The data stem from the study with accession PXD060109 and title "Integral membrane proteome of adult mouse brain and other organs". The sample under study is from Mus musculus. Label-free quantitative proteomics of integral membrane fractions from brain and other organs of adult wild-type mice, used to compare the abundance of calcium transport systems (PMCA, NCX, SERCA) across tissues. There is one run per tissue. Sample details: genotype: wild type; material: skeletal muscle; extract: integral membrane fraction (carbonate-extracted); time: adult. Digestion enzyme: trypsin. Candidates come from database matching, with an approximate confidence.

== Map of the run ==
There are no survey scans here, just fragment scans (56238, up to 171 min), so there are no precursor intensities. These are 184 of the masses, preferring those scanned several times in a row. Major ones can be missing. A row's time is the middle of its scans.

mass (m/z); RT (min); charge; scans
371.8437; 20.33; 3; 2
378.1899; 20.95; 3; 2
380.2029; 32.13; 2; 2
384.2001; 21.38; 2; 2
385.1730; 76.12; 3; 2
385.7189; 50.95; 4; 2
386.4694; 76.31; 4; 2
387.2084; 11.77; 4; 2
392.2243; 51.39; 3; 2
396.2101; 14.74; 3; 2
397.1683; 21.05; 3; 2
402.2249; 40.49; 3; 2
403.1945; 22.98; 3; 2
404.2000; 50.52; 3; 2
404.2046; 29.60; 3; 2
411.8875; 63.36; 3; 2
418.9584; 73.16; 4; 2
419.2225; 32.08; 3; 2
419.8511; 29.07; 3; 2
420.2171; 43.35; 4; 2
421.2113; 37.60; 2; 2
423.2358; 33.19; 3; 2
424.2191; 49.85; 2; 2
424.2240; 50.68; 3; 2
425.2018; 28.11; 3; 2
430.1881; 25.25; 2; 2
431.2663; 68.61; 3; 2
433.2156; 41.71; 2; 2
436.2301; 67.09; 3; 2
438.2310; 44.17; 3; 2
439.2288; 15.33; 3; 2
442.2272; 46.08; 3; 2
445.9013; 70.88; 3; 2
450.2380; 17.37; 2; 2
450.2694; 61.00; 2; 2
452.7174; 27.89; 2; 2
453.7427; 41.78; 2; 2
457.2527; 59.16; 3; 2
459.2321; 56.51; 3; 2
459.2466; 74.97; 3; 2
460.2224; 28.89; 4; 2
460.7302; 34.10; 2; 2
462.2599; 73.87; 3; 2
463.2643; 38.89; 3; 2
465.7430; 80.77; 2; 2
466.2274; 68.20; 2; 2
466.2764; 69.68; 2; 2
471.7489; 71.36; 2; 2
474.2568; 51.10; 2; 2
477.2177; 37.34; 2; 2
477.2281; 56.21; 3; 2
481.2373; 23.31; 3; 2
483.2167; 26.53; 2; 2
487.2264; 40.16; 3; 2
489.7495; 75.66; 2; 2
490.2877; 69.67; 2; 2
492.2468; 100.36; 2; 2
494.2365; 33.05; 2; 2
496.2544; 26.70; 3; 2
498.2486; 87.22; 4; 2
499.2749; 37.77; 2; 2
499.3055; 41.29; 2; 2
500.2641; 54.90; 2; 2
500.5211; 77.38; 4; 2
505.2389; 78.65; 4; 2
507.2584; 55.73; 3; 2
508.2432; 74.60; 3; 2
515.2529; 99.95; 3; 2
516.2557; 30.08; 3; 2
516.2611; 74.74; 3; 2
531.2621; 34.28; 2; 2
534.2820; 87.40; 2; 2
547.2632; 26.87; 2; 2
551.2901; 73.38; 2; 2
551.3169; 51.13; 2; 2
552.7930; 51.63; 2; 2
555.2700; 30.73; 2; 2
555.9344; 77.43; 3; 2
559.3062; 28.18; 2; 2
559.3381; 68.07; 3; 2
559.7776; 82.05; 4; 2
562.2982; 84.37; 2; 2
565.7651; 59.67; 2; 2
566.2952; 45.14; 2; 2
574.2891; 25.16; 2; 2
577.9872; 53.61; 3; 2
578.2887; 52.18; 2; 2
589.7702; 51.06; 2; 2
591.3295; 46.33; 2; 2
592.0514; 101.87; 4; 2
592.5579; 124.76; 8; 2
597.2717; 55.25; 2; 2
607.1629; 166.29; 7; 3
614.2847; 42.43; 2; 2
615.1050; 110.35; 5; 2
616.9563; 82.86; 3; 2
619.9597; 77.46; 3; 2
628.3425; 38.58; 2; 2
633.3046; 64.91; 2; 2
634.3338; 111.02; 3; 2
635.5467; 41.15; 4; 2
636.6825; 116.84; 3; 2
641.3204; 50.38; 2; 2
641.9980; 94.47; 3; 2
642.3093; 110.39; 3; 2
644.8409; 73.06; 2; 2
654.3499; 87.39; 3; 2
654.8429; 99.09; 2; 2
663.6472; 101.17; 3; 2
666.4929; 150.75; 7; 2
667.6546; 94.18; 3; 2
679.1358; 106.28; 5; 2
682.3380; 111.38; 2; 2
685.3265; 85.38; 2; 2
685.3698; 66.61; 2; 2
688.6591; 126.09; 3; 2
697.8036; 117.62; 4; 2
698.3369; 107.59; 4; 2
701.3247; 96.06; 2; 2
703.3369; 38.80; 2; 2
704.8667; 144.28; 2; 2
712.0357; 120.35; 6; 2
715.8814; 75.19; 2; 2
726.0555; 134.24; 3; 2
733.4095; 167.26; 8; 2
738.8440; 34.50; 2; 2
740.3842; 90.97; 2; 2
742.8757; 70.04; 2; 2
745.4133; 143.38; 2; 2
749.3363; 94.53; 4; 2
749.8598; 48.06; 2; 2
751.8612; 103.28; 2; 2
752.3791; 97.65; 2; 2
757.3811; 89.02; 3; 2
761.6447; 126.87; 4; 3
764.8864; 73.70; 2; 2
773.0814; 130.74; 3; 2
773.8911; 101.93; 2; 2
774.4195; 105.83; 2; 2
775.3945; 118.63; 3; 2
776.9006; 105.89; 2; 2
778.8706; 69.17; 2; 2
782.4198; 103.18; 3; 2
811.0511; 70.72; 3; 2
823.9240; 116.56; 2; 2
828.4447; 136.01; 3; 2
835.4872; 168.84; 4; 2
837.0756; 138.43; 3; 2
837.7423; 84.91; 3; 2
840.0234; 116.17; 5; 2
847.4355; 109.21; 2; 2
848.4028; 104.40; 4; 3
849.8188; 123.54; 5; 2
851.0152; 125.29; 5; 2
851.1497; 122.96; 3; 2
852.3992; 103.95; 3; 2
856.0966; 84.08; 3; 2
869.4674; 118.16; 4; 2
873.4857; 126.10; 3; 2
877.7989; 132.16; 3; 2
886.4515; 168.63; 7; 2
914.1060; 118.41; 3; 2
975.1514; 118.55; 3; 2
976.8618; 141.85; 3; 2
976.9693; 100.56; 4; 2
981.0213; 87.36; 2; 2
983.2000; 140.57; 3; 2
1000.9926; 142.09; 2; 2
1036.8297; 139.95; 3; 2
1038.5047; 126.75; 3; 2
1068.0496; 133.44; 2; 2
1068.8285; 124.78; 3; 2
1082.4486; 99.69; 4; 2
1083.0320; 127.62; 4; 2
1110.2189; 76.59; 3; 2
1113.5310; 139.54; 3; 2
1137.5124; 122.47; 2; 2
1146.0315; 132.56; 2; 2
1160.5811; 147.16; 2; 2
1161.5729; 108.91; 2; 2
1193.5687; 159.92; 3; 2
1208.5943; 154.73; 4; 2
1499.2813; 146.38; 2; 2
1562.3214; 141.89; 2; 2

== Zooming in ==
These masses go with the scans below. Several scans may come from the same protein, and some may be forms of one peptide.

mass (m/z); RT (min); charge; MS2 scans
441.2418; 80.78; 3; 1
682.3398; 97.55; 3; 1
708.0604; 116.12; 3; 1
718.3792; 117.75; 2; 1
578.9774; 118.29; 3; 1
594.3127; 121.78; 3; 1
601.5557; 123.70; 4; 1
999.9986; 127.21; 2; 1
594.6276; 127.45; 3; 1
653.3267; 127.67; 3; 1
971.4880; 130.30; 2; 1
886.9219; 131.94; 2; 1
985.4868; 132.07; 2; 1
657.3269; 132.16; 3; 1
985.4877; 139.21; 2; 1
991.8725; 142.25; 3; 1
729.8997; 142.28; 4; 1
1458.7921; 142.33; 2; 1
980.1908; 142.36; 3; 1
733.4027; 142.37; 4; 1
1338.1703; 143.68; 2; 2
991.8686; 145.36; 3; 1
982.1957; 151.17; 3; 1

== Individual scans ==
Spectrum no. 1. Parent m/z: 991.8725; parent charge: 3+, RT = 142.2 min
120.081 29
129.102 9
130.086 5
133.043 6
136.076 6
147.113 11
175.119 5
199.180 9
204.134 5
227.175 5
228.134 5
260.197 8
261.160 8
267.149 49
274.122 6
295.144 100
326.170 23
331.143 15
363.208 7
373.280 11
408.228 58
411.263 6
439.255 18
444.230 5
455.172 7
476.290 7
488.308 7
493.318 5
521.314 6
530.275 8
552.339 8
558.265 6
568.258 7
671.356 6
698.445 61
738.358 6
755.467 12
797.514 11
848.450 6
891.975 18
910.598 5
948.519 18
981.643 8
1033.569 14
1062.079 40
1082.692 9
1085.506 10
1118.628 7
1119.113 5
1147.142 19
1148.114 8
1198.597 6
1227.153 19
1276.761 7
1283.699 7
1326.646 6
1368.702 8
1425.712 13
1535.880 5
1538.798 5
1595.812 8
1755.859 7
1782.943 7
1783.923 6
Assignments:
y1 +K 147.113
y2 +I 260.197
y3 +L 373.280
y4 +D 488.308
y6 +PL 698.445
y7 +V 797.514
y8 +L 910.598
y9 +A 981.643
y10 +T 1082.692
y11 +H(cam) 1276.761
y14 +GTT 1535.880
y16 +SC(cam) 1782.943
y16(2+) 891.975
y17(2+) +I 948.519
y19(2+) +GI 1033.569
y20(2+) +G 1062.079
y21(2+) +L 1118.628
y22(2+) +G 1147.142
y23(2+) +C(cam) 1227.153
y24(2+) +L 1283.699
b2 +FF 295.144
b3 +L 408.228
b4 +L 521.314
b6 +C(cam)G 738.358
y1-18 129.102
y1-17 130.086
a2 267.149
a4 493.318
int. LL-28 199.180
int. LL 227.175
int. GLG 228.134
int. FL 261.160
int. LC(cam) 274.122
int. PLD 326.170
int. LC(cam)G 331.143
int. PLDL 439.255
int. LLC(cam)G 444.230
int. PLDLI 552.339
Imm-F 120.081
Imm-C(cam) 133.043
Interpretation: FFLLC(cam)GLGGIISC(cam)GTTH(cam)TALVPLDLIK
Match confidence: highly likely
Could also be: none
From: a variant or close relative of Solute carrier family 25 member 3 (Slc25a3, Q8VEM8)

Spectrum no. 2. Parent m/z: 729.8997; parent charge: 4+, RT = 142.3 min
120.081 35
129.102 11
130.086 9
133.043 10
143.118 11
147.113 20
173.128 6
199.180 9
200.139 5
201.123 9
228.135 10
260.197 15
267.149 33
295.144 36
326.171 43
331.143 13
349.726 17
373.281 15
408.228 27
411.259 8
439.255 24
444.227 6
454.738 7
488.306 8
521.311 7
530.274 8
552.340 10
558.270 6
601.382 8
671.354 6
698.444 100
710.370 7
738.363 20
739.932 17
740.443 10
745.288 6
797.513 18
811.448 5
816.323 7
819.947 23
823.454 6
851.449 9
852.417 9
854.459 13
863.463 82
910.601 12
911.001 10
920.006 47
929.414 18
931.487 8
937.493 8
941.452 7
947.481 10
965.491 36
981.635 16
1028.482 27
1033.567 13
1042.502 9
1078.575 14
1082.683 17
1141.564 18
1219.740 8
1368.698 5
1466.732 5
Against scan 1, this peptide measures about 57.03 Da lighter. The peaks in common include that scan's y2, y3, y4, y6, y7, y8, y9 and y10. Shifted by that mass, divided by the ion's charge: that scan's y11 to 1219.740, y16(2+) to 863.463, y17(2+) to 920.006, y20(2+) to 1033.567.
Assignments:
y1 +K 147.113
y2 +I 260.197
y3 +L 373.281
y4 +D 488.306
y6 +PL 698.444
y6(2+) 349.726
y7 +V 797.513
y8 +L 910.601
y9 +A 981.635
y10 +T 1082.683
y11 +H 1219.740
y14(2+) +GTT 739.932
y15(2+) +C(cam) 819.947
y16(2+) +S 863.463
y17(2+) +I 920.006
y20(2+) +GGI 1033.567
b2 +FF 295.144
b3 +L 408.228
b4 +L 521.311
b6 +C(cam)G 738.363
b7 +L 851.449
b9 +GG 965.491
b10 +I 1078.575
y1-18 129.102
y1-17 130.086
y16-18(2+) 854.459
y17-18(2+) 911.001
b9-18 947.481
a2 267.149
a6 710.370
a7 823.454
a9 937.493
int. IS-28 173.128
int. IS 201.123
int. GLG 228.135
int. PLD 326.171
int. LC(cam)G 331.143
int. PLDL 439.255
int. LLC(cam)G 444.227
int. PLDLI 552.340
Imm-F 120.081
Imm-C(cam) 133.043
Interpretation: FFLLC(cam)GLGGIISC(cam)GTTHTALVPLDLIK
Match confidence: almost certain
Could also be: none
From: a variant or close relative of Solute carrier family 25 member 3 (Slc25a3, Q8VEM8)

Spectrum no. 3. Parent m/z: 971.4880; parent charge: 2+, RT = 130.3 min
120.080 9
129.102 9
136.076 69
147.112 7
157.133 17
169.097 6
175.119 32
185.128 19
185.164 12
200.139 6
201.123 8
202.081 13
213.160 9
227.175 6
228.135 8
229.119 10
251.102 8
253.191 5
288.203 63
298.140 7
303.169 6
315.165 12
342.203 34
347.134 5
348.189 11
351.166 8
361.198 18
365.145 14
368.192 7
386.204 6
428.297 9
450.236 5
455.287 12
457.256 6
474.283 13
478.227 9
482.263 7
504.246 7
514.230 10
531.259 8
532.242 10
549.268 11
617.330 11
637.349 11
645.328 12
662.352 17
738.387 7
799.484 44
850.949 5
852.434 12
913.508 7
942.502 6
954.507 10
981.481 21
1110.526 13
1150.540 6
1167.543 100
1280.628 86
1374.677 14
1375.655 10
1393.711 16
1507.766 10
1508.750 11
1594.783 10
Assignments:
y1 +R 175.119
y2 +W 361.198
y3 +L 474.283
y4 +Y 637.349
y5 +T 738.387
y6 +N 852.434
y7 +E 981.481
y8 +E 1110.526
y9 +G 1167.543
y10 +L 1280.628
y11 +I 1393.711
y12 +N 1507.766
y13 +S 1594.783
b2 +AL 185.128
b3 +Y 348.189
b5 +SN 549.268
b6 +I 662.352
y3-17 457.256
b5-18 531.259
b5-17 532.242
b6-17 645.328
a2 157.133
int. NI-28 200.139
int. SN 202.081
int. NI 228.135
int. YS 251.102
int. SNI 315.165
int. YSN-18 347.134
int. YSN 365.145
int. LYSN 478.227
Imm-Y 136.076
Interpretation: ALYSNILGEENTYLWR
Match confidence: almost certain
Could also be: none
From: Solute carrier family 25 member 3 (Slc25a3, Q8VEM8)
Likely co-fragmented peptide: IIDLIPDGYPQISC(cam)LPK, 2+, precursor 971.52. Ions: y1 147.112, b2 227.175, b3 342.203, b4 455.287, y8 942.502, y12 1374.677

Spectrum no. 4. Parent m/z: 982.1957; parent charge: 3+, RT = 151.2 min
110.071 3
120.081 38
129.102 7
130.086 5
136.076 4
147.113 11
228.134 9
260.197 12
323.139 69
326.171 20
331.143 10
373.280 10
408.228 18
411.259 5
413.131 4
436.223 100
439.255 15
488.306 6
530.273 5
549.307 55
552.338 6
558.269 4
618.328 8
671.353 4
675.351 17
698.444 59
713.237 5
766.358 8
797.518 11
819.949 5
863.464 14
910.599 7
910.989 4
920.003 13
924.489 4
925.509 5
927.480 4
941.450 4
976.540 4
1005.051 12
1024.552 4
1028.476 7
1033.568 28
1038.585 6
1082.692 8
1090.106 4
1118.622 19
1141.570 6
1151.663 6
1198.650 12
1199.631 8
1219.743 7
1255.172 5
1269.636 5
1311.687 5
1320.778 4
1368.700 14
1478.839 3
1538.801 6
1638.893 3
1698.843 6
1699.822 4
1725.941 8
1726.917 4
Compared with scan 2, this peptide measures about 28.00 Da heavier. Recurring here: that scan's y7, y8, y10, y11, y15(2+), y16(2+), y17(2+) and y20(2+). Shifted by that mass: scan 2's b2 to 323.139, b3 to 436.223, b4 to 549.307, b6 to 766.358.
Assignments:
y1 +K 147.113
y2 +I 260.197
y3 +L 373.280
y4 +D 488.306
y6 +PL 698.444
y7 +V 797.518
y8 +L 910.599
y10 +TA 1082.692
y11 +H 1219.743
y12 +T 1320.778
y14 +GT 1478.839
y15 +C(cam) 1638.893
y15(2+) 819.949
y16 +S 1725.941
y16(2+) 863.464
y17(2+) +I 920.003
y18(2+) +I 976.540
y19(2+) +G 1005.051
y20(2+) +G 1033.568
y21(2+) +L 1090.106
y22(2+) +G 1118.622
y23(2+) +C(cam) 1198.650
y24(2+) +L 1255.172
b2 +(fo)-FF 323.139
b3 +L 436.223
b4 +L 549.307
b6 +C(cam)G 766.358
y1-18 129.102
y1-17 130.086
y17-18(2+) 910.989
y20-18(2+) 1024.552
a3 408.228
int. GLG 228.134
int. PLD 326.171
int. LC(cam)G 331.143
int. PLDL 439.255
int. PLDLI 552.338
Imm-H 110.071
Imm-F 120.081
Interpretation: (fo)-FFLLC(cam)GLGGIISC(cam)GTTHTALVPLDLIK
Match confidence: highly likely
Could also be: none
From: a variant or close relative of Solute carrier family 25 member 3 (Slc25a3, Q8VEM8)

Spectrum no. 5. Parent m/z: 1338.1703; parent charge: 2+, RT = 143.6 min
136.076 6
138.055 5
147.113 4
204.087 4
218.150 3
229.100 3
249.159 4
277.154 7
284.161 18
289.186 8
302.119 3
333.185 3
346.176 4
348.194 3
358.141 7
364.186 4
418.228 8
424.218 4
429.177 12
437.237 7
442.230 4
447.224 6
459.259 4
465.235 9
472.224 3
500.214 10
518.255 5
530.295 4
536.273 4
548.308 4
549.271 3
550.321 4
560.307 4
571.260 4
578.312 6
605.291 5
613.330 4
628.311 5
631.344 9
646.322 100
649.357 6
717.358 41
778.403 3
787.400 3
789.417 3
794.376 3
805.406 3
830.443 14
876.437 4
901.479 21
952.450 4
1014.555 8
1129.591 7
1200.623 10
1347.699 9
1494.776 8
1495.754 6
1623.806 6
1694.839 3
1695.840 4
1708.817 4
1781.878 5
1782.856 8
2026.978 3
Assignments:
y1 +K 147.113
y2 +A 218.150
y3 +A 289.186
y4 +E 418.228
y5 +M 549.271
y6 +P 646.322
y7 +A 717.358
y8 +L 830.443
y9 +A 901.479
y10 +I 1014.555
y11 +D 1129.591
y12 +A 1200.623
y13 +F 1347.699
y14 +F 1494.776
y15 +E 1623.806
y16 +A 1694.839
y17 +S 1781.878
y20 +SSA 2026.978
b4 465.235
b5 +L 578.312
b6 +A 649.357
y6-18 628.311
b3-18 284.161
b4-18 447.224
b5-18 560.307
b6-18 631.344
b8-18 805.406
b9-18 876.437
a4 437.237
a5 550.321
int. PM 229.100
int. LY-28 249.159
int. LY 277.154
int. SLY-18 346.176
int. YLA 348.194
int. PME 358.141
int. SLY 364.186
int. APME 429.177
int. PMEAA 500.214
Imm-Y 136.076
y16 13C 1695.840
Interpretation: TSLYLASSASAEFFADIALAPMEAAK
Match confidence: almost certain
Could also be: none
From: Solute carrier family 25 member 3 (Slc25a3, Q8VEM8)

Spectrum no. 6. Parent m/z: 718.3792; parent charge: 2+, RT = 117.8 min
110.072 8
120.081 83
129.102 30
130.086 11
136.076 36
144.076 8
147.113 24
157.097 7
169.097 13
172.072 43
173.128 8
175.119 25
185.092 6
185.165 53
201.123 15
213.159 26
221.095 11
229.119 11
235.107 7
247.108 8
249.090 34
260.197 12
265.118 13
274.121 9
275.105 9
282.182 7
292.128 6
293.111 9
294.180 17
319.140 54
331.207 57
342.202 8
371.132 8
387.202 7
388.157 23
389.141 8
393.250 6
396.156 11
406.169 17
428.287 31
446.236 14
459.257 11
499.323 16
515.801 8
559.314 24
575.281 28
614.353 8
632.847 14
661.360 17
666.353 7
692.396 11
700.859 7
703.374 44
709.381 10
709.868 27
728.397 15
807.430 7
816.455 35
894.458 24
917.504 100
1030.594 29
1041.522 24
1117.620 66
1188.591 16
Assignments:
y1 +R 175.119
y3 +GV 331.207
y4 +D 446.236
y5 +E 575.281
y6 +K 703.374
y7 +L 816.455
y8 +T 917.504
y8(2+) 459.257
y9 +I 1030.594
y9(2+) 515.801
y10 +S 1117.620
y10(2+) 559.314
y11(2+) +F 632.847
y12(2+) +G 661.360
b2 +NG 172.072
b3 +F 319.140
b4 +S 406.169
b4-18 388.157
b4-17 389.141
a2 144.076
precursor-18(2+) 709.381
precursor-17(2+) 709.868
int. GV-28 129.102
int. GV 157.097
int. SI-28 173.128
int. SI 201.123
int. FS 235.107
int. GFS-18 274.121
int. GFS 292.128
Imm-F 120.081
Interpretation: NGFSITLKEDGVR
Match confidence: almost certain
Could also be: none
From: Solute carrier family 25 member 3 (Slc25a3, Q8VEM8)

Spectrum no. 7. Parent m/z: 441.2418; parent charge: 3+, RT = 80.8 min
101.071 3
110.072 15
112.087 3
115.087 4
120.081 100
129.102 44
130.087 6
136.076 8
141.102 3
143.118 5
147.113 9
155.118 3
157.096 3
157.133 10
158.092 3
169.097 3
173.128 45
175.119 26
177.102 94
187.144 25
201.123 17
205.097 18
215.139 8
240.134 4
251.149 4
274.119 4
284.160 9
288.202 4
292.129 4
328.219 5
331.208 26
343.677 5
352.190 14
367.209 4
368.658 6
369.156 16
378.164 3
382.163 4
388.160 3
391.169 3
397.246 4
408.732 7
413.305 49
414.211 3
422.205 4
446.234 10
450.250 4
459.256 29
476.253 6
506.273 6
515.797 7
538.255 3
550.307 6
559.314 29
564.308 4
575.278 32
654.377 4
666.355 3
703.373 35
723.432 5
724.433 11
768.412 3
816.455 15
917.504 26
Compared with scan 6, the neutral mass is about 114.04 Da lighter. The peaks in common include that scan's y4, y5, y6, y7, y8, y8(2+), y9(2+) and y10(2+). Moved by the same mass: that scan's b3 to 205.097 (b2 here), b4 to 292.129 (b3 here).
Assignments:
y1 +R 175.119
y3 +GV 331.208
y4 +D 446.234
y5 +E 575.278
y6 +K 703.373
y6(2+) 352.190
y7 +L 816.455
y7(2+) 408.732
y8 +T 917.504
y8(2+) 459.256
y9(2+) +I 515.797
y10(2+) +S 559.314
b2 +GF 205.097
b3 +S 292.129
y1-17 158.092
y6-17(2+) 343.677
y8-18(2+) 450.250
y10-18(2+) 550.307
b3-18 274.119
a2 177.102
int. GV-28 129.102
int. GV 157.096
int. SI-28 173.128
int. IT-28 187.144
int. SI 201.123
int. IT 215.139
Imm-R-17 112.087
Imm-F 120.081
Interpretation: GFSITLKEDGVR
Match confidence: almost certain
Could also be: none
From: Solute carrier family 25 member 3 (Slc25a3, Q8VEM8)

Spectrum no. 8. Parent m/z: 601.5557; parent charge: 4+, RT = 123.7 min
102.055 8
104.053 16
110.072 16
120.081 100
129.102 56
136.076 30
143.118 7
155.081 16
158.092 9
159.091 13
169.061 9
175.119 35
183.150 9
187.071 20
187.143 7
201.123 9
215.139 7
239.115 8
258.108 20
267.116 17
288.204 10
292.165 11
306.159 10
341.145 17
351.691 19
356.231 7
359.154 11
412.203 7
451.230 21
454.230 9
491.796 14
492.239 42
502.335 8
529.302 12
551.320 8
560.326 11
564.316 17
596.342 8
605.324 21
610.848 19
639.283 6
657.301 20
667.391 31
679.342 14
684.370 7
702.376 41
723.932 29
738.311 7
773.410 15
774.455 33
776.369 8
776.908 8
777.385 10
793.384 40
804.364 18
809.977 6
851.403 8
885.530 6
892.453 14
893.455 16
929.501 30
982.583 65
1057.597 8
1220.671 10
Assignments:
y1 +R 175.119
y2 +M 306.159
y3 +W 492.239
y4 +L 605.324
y5 +P 702.376
y5(2+) 351.691
y6 +A 773.410
y8 +GV 929.501
y9 +K 1057.597
y9(2+) 529.302
y10 +Y 1220.671
y11(2+) +F 684.370
y13(2+) +NA 776.908
b5(2+) 341.145
b6 +G 738.311
b7 +L 851.403
y1-17 158.092
a2 267.116
int. EG-18 169.061
int. EG 187.071
int. YK 292.165
int. KGVA 356.231
Imm-E 102.055
Imm-M 104.053
Imm-F 120.081
Imm-Y 136.076
Imm-W 159.091
Interpretation: MYKEEGLNAFYKGVAPLWMR
Match confidence: almost certain
Could also be: none
From: Solute carrier family 25 member 3 (Slc25a3, Q8VEM8)

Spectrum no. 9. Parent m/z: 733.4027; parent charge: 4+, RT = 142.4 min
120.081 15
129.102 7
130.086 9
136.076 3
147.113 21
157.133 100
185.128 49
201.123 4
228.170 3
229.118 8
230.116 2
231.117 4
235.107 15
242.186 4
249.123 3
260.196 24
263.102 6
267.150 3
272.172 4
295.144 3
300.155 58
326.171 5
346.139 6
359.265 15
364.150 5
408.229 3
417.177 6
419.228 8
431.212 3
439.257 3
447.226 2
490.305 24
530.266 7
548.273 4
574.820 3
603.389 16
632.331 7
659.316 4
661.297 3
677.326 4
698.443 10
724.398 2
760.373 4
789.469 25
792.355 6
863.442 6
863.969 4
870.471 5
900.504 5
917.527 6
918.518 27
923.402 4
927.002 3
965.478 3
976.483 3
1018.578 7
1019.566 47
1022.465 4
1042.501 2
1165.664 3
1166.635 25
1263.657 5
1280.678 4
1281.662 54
Assignments:
y1 +K 147.113
y2 +I 260.196
y6 698.443
y16(2+) 870.471
b2 +FF 295.144
b3 +L 408.229
y1-18 129.102
y1-17 130.086
y2-18 242.186
a2 267.150
Imm-F 120.081
Interpretation: FFLLC(cam)GLGGIISC(pam)GTTHTALVPLDLIK
Match confidence: less likely
Could also be: none
From: a variant or close relative of Solute carrier family 25 member 3 (Slc25a3, Q8VEM8), if the peptide is right

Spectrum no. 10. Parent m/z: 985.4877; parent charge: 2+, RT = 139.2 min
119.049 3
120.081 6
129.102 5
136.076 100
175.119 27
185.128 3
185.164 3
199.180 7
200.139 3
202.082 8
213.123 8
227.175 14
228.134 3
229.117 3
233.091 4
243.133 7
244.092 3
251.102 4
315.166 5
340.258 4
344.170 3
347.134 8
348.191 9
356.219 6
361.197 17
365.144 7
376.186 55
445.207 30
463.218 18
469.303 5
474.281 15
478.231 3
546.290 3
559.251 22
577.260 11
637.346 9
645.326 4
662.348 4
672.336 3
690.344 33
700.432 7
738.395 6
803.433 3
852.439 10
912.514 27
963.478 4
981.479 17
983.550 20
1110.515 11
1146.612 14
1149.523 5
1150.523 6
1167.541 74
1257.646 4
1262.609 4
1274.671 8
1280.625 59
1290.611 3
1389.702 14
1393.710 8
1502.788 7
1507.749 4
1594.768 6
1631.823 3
Compared with scan 3, the neutral mass is about 28.00 Da heavier. Recurring here: that scan's y5, y6, y7, y8, y9, y10, y11 and y12. Moved by the same mass: that scan's b2 to 213.123, b3 to 376.186, b5 to 577.260, b6 to 690.344.
Assignments:
y1 +R 175.119
y2 +W 361.197
y3 +L 474.281
y4 +Y 637.346
y5 +T 738.395
y6 +N 852.439
y7 +E 981.479
y8 +E 1110.515
y9 +G 1167.541
y10 +L 1280.625
y11 +I 1393.710
y12 +N 1507.749
b2 +(fo)-AL 213.123
b3 +Y 376.186
b4 +S 463.218
b5 +N 577.260
b6 +I 690.344
b7 +L 803.433
y2-17 344.170
y9-18 1149.523
y9-17 1150.523
y10-18 1262.609
b4-18 445.207
b5-18 559.251
b6-18 672.336
a2 185.128
a3 348.191
a6 662.348
int. IL-28 199.180
int. NI-28 200.139
int. SN 202.082
int. IL 227.175
int. NI 228.134
int. YS-18 233.091
int. EN 244.092
int. YS 251.102
int. SNI 315.166
int. YSN-18 347.134
int. YSN 365.144
int. LYSN 478.231
Imm-Y 136.076
Interpretation: (fo)-ALYSNILGEENTYLWR
Match confidence: highly likely
Could also be: none
From: Solute carrier family 25 member 3 (Slc25a3, Q8VEM8)

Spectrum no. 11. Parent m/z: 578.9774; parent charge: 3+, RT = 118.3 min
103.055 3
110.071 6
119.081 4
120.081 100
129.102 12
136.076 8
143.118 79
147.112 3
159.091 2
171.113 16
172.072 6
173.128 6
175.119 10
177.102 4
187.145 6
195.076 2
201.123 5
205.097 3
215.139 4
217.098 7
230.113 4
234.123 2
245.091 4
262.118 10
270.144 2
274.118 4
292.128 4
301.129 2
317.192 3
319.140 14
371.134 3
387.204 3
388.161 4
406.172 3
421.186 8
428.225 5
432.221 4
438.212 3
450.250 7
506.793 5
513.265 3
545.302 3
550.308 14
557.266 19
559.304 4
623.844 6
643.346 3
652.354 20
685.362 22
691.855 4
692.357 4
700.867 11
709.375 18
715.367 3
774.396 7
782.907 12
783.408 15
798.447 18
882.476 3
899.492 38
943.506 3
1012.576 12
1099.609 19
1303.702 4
Assignments:
y1 +R 175.119
y4 +D(-h2o)GV 428.225
y5 +E 557.266
y6 +K 685.362
y7 +L 798.447
y8 +T 899.492
y8(2+) 450.250
y9 +I 1012.576
y9(2+) 506.793
y10 +S 1099.609
y10(2+) 550.308
y11(2+) +F 623.844
y12 +G 1303.702
y12(2+) 652.354
y13(2+) +N 709.375
y14(2+) +F 782.907
b2 +GI 171.113
b4 +FN 432.221
y8-17 882.476
y12-18(2+) 643.346
y13-17(2+) 700.867
y14-17(2+) 774.396
a2 143.118
int. NG 172.072
int. SI-28 173.128
int. GF-28 177.102
int. IT-28 187.145
int. SI 201.123
int. GF 205.097
int. IT 215.139
int. FN-28 234.123
int. FN 262.118
int. GFS-18 274.118
int. GFS 292.128
int. FNG 319.140
int. NGFS 406.172
Imm-F 120.081
y14(2+) 13C 783.408
Interpretation: GIFNGFSITLKED(-h2o)GVR
Match confidence: highly likely
Could also be: none
From: Solute carrier family 25 member 3 (Slc25a3, Q8VEM8)

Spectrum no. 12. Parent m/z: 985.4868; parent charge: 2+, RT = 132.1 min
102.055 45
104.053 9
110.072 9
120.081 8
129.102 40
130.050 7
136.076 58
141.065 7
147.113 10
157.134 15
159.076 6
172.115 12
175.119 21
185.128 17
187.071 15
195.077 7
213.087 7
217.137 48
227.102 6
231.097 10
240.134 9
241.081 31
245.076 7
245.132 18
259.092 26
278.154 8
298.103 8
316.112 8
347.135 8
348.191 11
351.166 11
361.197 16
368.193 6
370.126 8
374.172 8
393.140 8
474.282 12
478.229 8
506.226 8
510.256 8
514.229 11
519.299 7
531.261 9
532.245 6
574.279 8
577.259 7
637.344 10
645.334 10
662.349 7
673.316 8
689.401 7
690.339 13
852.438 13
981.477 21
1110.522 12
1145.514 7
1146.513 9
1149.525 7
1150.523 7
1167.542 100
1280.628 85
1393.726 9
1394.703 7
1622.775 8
Same precursor as scan 10, but 7 min earlier. A modification may sit on another residue here, which would move the fragments between the two sites. Recurring here: scan 10's y2, y3, y4, y6, y7, y8, y9 and y10.
Assignments:
y1 +R 175.119
y2 +W 361.197
y3 +L 474.282
y4 +Y 637.344
y6 +NT 852.438
y7 +E 981.477
y8 +E 1110.522
y9 +G 1167.542
y10 +L 1280.628
y13 +S(fo)NI 1622.775
b2 +AL 185.128
b3 +Y 348.191
b5 +S(fo)N 577.259
b6 +I 690.339
y9-18 1149.525
y9-17 1150.523
b6-17 673.316
a2 157.134
a6 662.349
int. GE-28 159.076
int. GE 187.071
int. EE-28 231.097
int. EE-18 241.081
int. EE 259.092
int. GEE-18 298.103
int. GEE 316.112
int. YS(fo)N 393.140
int. LYS(fo)N 506.226
Imm-E 102.055
Imm-Y 136.076
Interpretation: ALYS(fo)NILGEENTYLWR
Match confidence: highly likely
Could also be: none
From: Solute carrier family 25 member 3 (Slc25a3, Q8VEM8)

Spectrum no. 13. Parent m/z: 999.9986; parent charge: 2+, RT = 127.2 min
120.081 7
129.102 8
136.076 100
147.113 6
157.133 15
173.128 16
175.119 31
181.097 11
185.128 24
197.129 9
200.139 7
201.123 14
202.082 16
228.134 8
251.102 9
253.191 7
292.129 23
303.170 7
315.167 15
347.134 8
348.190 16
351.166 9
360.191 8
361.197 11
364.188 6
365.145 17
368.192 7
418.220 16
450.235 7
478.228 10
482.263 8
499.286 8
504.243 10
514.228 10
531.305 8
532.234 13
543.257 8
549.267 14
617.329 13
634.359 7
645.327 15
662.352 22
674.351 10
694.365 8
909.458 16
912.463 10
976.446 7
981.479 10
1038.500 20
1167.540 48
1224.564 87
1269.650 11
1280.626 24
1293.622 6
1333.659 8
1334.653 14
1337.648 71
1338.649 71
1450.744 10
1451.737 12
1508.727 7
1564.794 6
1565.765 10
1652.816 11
Assignments: no ion series assigned
Interpretation: unidentified

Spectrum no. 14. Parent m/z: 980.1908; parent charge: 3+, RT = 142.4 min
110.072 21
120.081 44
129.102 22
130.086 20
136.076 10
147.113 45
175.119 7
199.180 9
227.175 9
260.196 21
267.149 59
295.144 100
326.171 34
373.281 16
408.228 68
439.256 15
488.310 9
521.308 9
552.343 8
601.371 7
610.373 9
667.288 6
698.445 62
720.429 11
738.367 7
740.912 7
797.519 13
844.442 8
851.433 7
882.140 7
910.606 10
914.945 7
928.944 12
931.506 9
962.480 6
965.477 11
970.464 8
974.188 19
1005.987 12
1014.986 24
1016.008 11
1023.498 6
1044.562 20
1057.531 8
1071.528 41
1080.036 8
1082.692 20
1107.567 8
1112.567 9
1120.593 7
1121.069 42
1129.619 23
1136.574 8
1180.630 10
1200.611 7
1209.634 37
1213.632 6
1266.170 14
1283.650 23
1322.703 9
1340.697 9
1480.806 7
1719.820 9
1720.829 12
Assignments: no ion series assigned
Interpretation: no peptide assigned

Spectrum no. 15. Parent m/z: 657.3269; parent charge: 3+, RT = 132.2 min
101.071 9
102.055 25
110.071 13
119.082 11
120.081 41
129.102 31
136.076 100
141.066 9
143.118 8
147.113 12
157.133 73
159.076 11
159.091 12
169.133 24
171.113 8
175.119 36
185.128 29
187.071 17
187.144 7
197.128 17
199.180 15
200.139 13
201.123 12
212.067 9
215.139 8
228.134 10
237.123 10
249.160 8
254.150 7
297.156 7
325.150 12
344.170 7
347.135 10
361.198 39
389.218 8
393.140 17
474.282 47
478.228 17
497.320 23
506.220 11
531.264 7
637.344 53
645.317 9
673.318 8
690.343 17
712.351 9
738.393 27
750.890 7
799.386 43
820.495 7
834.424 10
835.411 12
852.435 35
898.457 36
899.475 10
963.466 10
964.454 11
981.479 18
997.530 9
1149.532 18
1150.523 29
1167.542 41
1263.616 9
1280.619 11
The same neutral mass as scan 12, at another charge and at about the same time. The peaks in common include that scan's y1, y2, y3, y4, y6, y7, y9 and y10.
Assignments:
y1 +R 175.119
y2 +W 361.198
y3 +L 474.282
y4 +Y 637.344
y5 +T 738.393
y6 +N 852.435
y7 +E 981.479
y9 +GE 1167.542
y10 +L 1280.619
b2 +AL 185.128
b6 690.343
y2-17 344.170
y6-18 834.424
y6-17 835.411
y7-18 963.466
y7-17 964.454
y9-18 1149.532
y9-17 1150.523
b6-17 673.318
a2 157.133
int. LG-28 143.118
int. GE-28 159.076
int. LG 171.113
int. GE 187.071
int. NI-28 200.139
int. NI 228.134
int. YS(fo)N 393.140
int. LYS(fo)N 506.220
Imm-E 102.055
Imm-Y 136.076
Imm-W 159.091
Interpretation: ALYS(fo)NILGEENTYLWR
Match confidence: more likely than not
Could also be: (fo)-ALYSNILGEENTYLWR, less likely
The fragments leave the site open.
From: Solute carrier family 25 member 3 (Slc25a3, Q8VEM8)

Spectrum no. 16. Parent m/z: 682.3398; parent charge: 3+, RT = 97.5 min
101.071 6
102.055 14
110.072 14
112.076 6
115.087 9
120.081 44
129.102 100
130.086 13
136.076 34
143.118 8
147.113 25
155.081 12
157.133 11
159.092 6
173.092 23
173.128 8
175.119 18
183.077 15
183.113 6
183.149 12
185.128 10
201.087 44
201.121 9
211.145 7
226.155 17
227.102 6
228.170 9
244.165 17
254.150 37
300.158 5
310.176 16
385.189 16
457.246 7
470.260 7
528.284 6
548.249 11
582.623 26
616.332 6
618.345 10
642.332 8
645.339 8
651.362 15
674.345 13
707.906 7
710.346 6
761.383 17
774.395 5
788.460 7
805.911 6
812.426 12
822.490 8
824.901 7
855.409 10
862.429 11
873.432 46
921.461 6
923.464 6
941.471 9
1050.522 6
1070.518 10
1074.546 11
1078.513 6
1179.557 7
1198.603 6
Assignments:
y1 +K 147.113
y2 +Y 310.176
y3 +F 457.246
y4 +A 528.284
y5 +N 642.332
y7 +GL 812.426
y8 +E 941.471
y9 +E 1070.518
y10 +K 1198.603
y13(2+) +K(fo)MY 824.901
y14(2+) +P 873.432
y14(3+) 582.623
b2 +EA 201.087
b3 +V 300.158
y1-18 129.102
y1-17 130.086
y8-18 923.464
b2-18 183.077
a1 102.055
a2 173.092
int. PK(fo)M 385.189
Imm-F 120.081
Imm-Y 136.076
Interpretation: EAVPK(fo)MYKEEGLNAFYK
Match confidence: more likely than not
Could also be: EAVPKMYK(fo)EEGLNAFYK, less likely
The fragments leave the site open.
From: Solute carrier family 25 member 3 (Slc25a3, Q8VEM8)

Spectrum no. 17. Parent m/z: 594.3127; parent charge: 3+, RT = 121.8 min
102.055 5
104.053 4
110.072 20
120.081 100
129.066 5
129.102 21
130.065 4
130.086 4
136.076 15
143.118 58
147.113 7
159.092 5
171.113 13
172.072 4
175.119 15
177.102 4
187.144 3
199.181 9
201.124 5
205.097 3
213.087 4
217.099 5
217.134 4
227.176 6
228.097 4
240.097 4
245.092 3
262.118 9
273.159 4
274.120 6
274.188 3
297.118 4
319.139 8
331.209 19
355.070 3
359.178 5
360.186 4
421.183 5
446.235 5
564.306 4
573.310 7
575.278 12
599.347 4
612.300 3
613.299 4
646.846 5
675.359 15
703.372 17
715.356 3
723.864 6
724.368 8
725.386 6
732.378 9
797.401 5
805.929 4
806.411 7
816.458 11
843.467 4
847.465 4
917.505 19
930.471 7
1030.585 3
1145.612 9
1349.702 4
Relative to scan 11, the neutral mass is about 46.01 Da heavier. The peaks in common include that scan's b2 and y1. Moved by the same mass, divided by the ion's charge: that scan's y10 to 1145.612, y10(2+) to 573.310, y11(2+) to 646.846, y12 to 1349.702, y12(2+) to 675.359.
Assignments:
y1 +R 175.119
y2 +V 274.188
y3 +G 331.209
y4 +D 446.235
y5 +E 575.278
y6 +K 703.372
y7 +L 816.458
y8 +T 917.505
y9 +I 1030.585
y10 +S(fo) 1145.612
y10(2+) 573.310
y11(2+) +F 646.846
y12 +G 1349.702
y12(2+) 675.359
y13(2+) +N 732.378
b2 +GI 171.113
y10-18(2+) 564.306
y13-17(2+) 723.864
y14-17(2+) 797.401
a2 143.118
int. NG 172.072
int. GF-28 177.102
int. GF 205.097
int. FN 262.118
int. FNG 319.139
Imm-E 102.055
Imm-F 120.081
y13-17(2+) 13C 724.368
Interpretation: GIFNGFS(fo)ITLKEDGVR
Match confidence: highly likely
Could also be: none
From: Solute carrier family 25 member 3 (Slc25a3, Q8VEM8)

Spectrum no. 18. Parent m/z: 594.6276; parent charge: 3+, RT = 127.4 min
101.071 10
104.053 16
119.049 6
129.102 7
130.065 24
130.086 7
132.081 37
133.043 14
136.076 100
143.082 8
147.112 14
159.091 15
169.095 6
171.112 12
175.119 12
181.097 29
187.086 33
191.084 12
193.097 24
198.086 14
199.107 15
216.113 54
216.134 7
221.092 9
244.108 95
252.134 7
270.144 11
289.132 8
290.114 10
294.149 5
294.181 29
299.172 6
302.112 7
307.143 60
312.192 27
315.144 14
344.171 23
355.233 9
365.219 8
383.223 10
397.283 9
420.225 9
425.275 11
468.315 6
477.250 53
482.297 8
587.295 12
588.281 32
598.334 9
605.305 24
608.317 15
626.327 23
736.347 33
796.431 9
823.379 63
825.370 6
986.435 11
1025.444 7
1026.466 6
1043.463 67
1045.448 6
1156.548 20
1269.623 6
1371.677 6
Assignments:
y1 +K 147.112
y2 +C(cam) 307.143
y3 +L 420.225
y4 +G 477.250
y5 +Q 605.305
y6 +M 736.347
y7 +S 823.379
y8 +Y 986.435
y9 +G 1043.463
y10 +I 1156.548
y11 +L 1269.623
b2 +GW 244.108
b3 +A 315.144
b6 +PTL 626.327
b8 +IG 796.431
y1-18 129.102
y1-17 130.086
y2-18 289.132
y2-17 290.114
y5-17 588.281
y9-18 1025.444
b6-18 608.317
a2 216.113
a6 598.334
int. AP 169.095
int. IG 171.112
int. PT-18 181.097
int. GY-28 193.097
int. PT 199.107
int. GY 221.092
int. APT-18 252.134
int. APT 270.144
int. PTL-18 294.181
int. QGL 299.172
int. PTL 312.192
int. PTLI 425.275
int. PTLIG 482.297
Imm-Q 101.071
Imm-M 104.053
Imm-C(cam) 133.043
Imm-Y 136.076
Imm-W 159.091
Interpretation: GWAPTLIGYSMQGLC(cam)K
Match confidence: almost certain
Could also be: none
From: Solute carrier family 25 member 3 (Slc25a3, Q8VEM8)

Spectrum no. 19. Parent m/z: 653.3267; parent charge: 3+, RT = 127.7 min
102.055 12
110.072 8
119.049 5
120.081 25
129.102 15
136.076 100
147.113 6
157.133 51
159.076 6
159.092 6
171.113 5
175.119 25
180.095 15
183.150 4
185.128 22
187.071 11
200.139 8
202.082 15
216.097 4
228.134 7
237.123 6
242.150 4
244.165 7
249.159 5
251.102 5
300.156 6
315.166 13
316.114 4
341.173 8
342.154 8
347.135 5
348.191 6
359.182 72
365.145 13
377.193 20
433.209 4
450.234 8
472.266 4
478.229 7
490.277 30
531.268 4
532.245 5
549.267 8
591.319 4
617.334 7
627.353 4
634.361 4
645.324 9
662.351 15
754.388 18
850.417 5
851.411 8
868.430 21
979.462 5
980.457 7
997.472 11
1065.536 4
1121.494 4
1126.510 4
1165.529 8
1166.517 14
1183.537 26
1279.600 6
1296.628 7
Compared with scan 3, this peptide measures about 16.00 Da heavier. Shared peaks include scan 3's b2, b3, b5, b6 and y1. Shifted by that mass: that scan's y2 to 377.193, y3 to 490.277, y5 to 754.388, y6 to 868.430, y7 to 997.472.
Assignments:
y1 +R 175.119
y2 +W(ox) 377.193
y3 +L 490.277
y5 +TY 754.388
y6 +N 868.430
y7 +E 997.472
y8 +E 1126.510
y9 +G 1183.537
y10 +L 1296.628
b2 +AL 185.128
b3 +Y 348.191
b5 +SN 549.267
b6 +I 662.351
y2-18 359.182
y3-18 472.266
y6-18 850.417
y6-17 851.411
y7-18 979.462
y9-18 1165.529
y9-17 1166.517
y10-17 1279.600
b5-17 532.245
b6-17 645.324
a2 157.133
int. GE-28 159.076
int. LG 171.113
int. GE 187.071
int. NI-28 200.139
int. SN 202.082
int. NT 216.097
int. NI 228.134
int. YS 251.102
int. LGE 300.156
int. SNI 315.166
int. GEE 316.114
int. YSN-18 347.135
int. YSN 365.145
int. LYSN 478.229
Imm-E 102.055
Imm-Y 136.076
Imm-W 159.092
Interpretation: ALYSNILGEENTYLW(ox)R
Match confidence: highly likely
Could also be: none
From: Solute carrier family 25 member 3 (Slc25a3, Q8VEM8)

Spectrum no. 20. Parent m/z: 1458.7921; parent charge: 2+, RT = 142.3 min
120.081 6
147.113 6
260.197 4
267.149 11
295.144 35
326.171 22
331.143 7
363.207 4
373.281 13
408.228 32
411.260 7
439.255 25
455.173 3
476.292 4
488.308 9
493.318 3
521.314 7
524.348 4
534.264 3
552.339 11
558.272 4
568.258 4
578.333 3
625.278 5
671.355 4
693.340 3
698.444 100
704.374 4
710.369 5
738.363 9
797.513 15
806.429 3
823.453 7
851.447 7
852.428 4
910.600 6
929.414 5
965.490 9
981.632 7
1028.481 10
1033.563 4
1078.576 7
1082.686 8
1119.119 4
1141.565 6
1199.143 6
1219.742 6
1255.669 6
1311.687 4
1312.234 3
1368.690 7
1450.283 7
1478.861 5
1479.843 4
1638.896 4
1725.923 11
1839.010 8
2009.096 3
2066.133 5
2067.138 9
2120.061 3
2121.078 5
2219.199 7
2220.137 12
The same neutral mass as scan 2, in a different charge state and at about the same time. The peaks in common include that scan's y4, y6, y7, y8, y9, y10, y11 and y20(2+).
Assignments:
y1 +K 147.113
y2 +I 260.197
y3 +L 373.281
y4 +D 488.308
y6 +PL 698.444
y7 +V 797.513
y8 +L 910.600
y9 +A 981.632
y10 +T 1082.686
y11 +H 1219.742
y14 +GTT 1478.861
y15 +C(cam) 1638.896
y16 +S 1725.923
y17 +I 1839.010
y19 +GI 2009.096
y20 +G 2066.133
y20(2+) 1033.563
b2 +FF 295.144
b3 +L 408.228
b4 +L 521.314
b6 +C(cam)G 738.363
b7 +L 851.447
b9 +GG 965.490
b10 +I 1078.576
b20 2120.061
y22-17 2219.199
a2 267.149
a4 493.318
a6 710.369
a7 823.453
precursor-17(2+) 1450.283
int. PLD 326.171
int. LC(cam)G 331.143
int. PLDL 439.255
int. PLDLI 552.339
Imm-F 120.081
y20 13C 2067.138
b20 13C 2121.078
Interpretation: FFLLC(cam)GLGGIISC(cam)GTTHTALVPLDLIK
Match confidence: almost certain
Could also be: none
From: a variant or close relative of Solute carrier family 25 member 3 (Slc25a3, Q8VEM8)

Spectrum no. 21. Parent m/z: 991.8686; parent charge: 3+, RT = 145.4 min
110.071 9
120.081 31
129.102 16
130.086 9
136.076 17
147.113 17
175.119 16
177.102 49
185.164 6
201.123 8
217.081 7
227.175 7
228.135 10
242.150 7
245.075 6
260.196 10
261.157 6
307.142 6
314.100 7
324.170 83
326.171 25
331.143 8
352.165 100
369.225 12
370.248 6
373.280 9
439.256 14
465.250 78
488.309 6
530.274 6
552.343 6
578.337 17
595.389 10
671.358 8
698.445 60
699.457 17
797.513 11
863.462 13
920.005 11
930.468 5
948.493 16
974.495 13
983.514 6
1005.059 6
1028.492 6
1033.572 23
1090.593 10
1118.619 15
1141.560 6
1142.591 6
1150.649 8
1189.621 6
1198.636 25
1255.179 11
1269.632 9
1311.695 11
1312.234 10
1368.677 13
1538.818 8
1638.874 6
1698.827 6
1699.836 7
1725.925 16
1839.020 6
Same precursor as scan 1, but 3 min later. A modification may sit on another residue here, which would move the fragments between the two sites. Recurring here: that scan's y1, y2, y3, y4, y6 and y7.
Assignments:
y1 +K 147.113
y2 +I 260.196
y3 +L 373.280
y4 +D 488.309
y6 +PL 698.445
y7 +V 797.513
y15 1638.874
y16 +S 1725.925
y16(2+) 863.462
y17 +I 1839.020
y17(2+) 920.005
y19(2+) +GI 1005.059
y20(2+) +G 1033.572
y22(2+) +GL 1118.619
y23(2+) +C(cam) 1198.636
y24(2+) +L 1255.179
b2 +(cam)-FF 352.165
b3 +L 465.250
b4 +L 578.337
y1-18 129.102
y1-17 130.086
y23-18(2+) 1189.621
a1 177.102
a2 324.170
int. IS 201.123
int. LL 227.175
int. GLG 228.135
int. FL 261.157
int. PLD 326.171
int. LC(cam)G 331.143
int. PLDL 439.256
int. PLDLI 552.343
Imm-H 110.071
Imm-F 120.081
Interpretation: (cam)-FFLLC(cam)GLGGIISC(cam)GTTHTALVPLDLIK
Match confidence: more likely than not
Could also be: none
From: a variant or close relative of Solute carrier family 25 member 3 (Slc25a3, Q8VEM8), if the peptide is right

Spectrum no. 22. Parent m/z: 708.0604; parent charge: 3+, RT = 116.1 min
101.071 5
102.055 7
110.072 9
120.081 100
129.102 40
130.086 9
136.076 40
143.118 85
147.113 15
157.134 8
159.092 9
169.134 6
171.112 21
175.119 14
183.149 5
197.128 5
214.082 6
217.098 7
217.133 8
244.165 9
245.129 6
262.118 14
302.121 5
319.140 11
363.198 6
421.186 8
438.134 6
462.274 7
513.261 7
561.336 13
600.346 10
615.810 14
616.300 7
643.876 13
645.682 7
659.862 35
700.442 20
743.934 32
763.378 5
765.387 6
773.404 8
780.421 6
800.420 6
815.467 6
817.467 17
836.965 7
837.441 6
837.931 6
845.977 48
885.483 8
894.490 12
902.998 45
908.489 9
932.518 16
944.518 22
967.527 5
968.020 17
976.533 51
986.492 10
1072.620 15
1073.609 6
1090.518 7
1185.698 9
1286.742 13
Against scan 17, this peptide measures about 341.24 Da heavier. The peaks in common include that scan's b2. Moved by the same mass, divided by the ion's charge: that scan's y10(2+) to 743.934 (y14(2+) here), y11(2+) to 817.467 (y15(2+) here), y12(2+) to 845.977 (y16(2+) here), y13(2+) to 902.998 (y17(2+) here).
Assignments:
y1 +K 147.113
y7 700.442
y8 +D 815.467
y9 +E 944.518
y10 +K 1072.620
y11 +L 1185.698
y12 +T 1286.742
y12(2+) 643.876
y14(2+) +SI 743.934
y15(2+) +F 817.467
y16(2+) +G 845.977
y17(2+) +N 902.998
y18(2+) +F 976.533
b2 +GI 171.112
y1-18 129.102
y1-17 130.086
y16-18(2+) 836.965
y17-17(2+) 894.490
y18-18(2+) 967.527
y18-17(2+) 968.020
a2 143.118
int. FN 262.118
int. FNG 319.140
Imm-E 102.055
Imm-F 120.081
Interpretation: GIFNGFSITLKEDGVRGLAK
Match confidence: almost certain
Could also be: none
From: Solute carrier family 25 member 3 (Slc25a3, Q8VEM8)

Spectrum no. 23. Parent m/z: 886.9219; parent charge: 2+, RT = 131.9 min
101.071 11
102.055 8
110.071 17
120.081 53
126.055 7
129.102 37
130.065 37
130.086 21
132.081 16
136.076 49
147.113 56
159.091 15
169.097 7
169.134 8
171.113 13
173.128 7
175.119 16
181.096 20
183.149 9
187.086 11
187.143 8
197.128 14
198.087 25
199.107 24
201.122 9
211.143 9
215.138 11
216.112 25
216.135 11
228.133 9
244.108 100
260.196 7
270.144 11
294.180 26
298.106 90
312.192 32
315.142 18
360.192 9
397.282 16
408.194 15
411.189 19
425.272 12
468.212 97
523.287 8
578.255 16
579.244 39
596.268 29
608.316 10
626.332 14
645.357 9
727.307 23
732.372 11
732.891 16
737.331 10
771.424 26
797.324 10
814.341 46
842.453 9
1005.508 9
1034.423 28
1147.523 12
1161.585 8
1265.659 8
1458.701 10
Compared with scan 18, this peptide measures about 9.03 Da lighter. Recurring here: scan 18's b2, b3, b6 and y1. Moved by the same mass: that scan's y2 to 298.106, y3 to 411.189, y4 to 468.212, y5 to 596.268, y6 to 727.307.
Assignments:
y1 +K 147.113
y2 +C(triox) 298.106
y3 +L 411.189
y4 +G 468.212
y5 +Q 596.268
y6 +M 727.307
y7 +S 814.341
y9 +GY 1034.423
y10 +I 1147.523
y13 +PTL 1458.701
b2 +GW 244.108
b3 +A 315.142
b6 +PTL 626.332
y1-18 129.102
y1-17 130.086
y5-17 579.244
y7-17 797.324
b6-18 608.316
a2 216.112
int. AP 169.097
int. IG 171.113
int. PT-18 181.096
int. TL-28 187.143
int. TL-18 197.128
int. PT 199.107
int. TL 215.138
int. APT 270.144
int. PTL-18 294.180
int. PTL 312.192
int. PTLI 425.272
int. PTLIGY 645.357
Imm-Q 101.071
Imm-Y 136.076
Imm-W 159.091
Interpretation: GWAPTLIGYSMQGLC(triox)K
Match confidence: highly likely
Could also be: none
From: Solute carrier family 25 member 3 (Slc25a3, Q8VEM8)

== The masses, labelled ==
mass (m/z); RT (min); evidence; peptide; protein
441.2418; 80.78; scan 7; GFSITLKEDGVR; Slc25a3
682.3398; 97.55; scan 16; EAVPK(fo)MYKEEGLNAFYK (site uncertain); Slc25a3
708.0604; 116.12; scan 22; GIFNGFSITLKEDGVRGLAK; Slc25a3
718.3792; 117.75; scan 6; NGFSITLKEDGVR; Slc25a3
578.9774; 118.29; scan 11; GIFNGFSITLKED(-h2o)GVR; Slc25a3
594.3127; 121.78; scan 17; GIFNGFS(fo)ITLKEDGVR; Slc25a3
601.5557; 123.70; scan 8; MYKEEGLNAFYKGVAPLWMR; Slc25a3
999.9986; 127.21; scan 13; unassigned; -
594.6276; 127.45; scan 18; GWAPTLIGYSMQGLC(cam)K; Slc25a3
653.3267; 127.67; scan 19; ALYSNILGEENTYLW(ox)R; Slc25a3
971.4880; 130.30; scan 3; ALYSNILGEENTYLWR; Slc25a3
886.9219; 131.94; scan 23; GWAPTLIGYSMQGLC(triox)K; Slc25a3
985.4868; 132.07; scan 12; ALYS(fo)NILGEENTYLWR; Slc25a3
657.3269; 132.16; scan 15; ALYS(fo)NILGEENTYLWR (site uncertain); Slc25a3
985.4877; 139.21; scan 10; (fo)-ALYSNILGEENTYLWR; Slc25a3
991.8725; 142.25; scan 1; FFLLC(cam)GLGGIISC(cam)GTTH(cam)TALVPLDLIK; a variant or close relative of Slc25a3
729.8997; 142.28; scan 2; FFLLC(cam)GLGGIISC(cam)GTTHTALVPLDLIK; a variant or close relative of Slc25a3
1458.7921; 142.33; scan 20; FFLLC(cam)GLGGIISC(cam)GTTHTALVPLDLIK; a variant or close relative of Slc25a3
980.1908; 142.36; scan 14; unassigned; -
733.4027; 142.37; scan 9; FFLLC(cam)GLGGIISC(pam)GTTHTALVPLDLIK (only a guess); a variant or close relative of Slc25a3, if the peptide is right
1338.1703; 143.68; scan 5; TSLYLASSASAEFFADIALAPMEAAK; Slc25a3
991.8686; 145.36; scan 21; (cam)-FFLLC(cam)GLGGIISC(cam)GTTHTALVPLDLIK (uncertain); a variant or close relative of Slc25a3, if the peptide is right
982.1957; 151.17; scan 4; (fo)-FFLLC(cam)GLGGIISC(cam)GTTHTALVPLDLIK; a variant or close relative of Slc25a3

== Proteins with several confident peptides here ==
- Scans 1, 2, 3, 4, 5, 6, 7, 8, 10, 11, 12, 15, 16, 17, 18, 19, 20, 22 and 23: 10 peptides of Solute carrier family 25 member 3 (Slc25a3, Q8VEM8) or of its close relatives. Scans 9 and 21 may belong here too.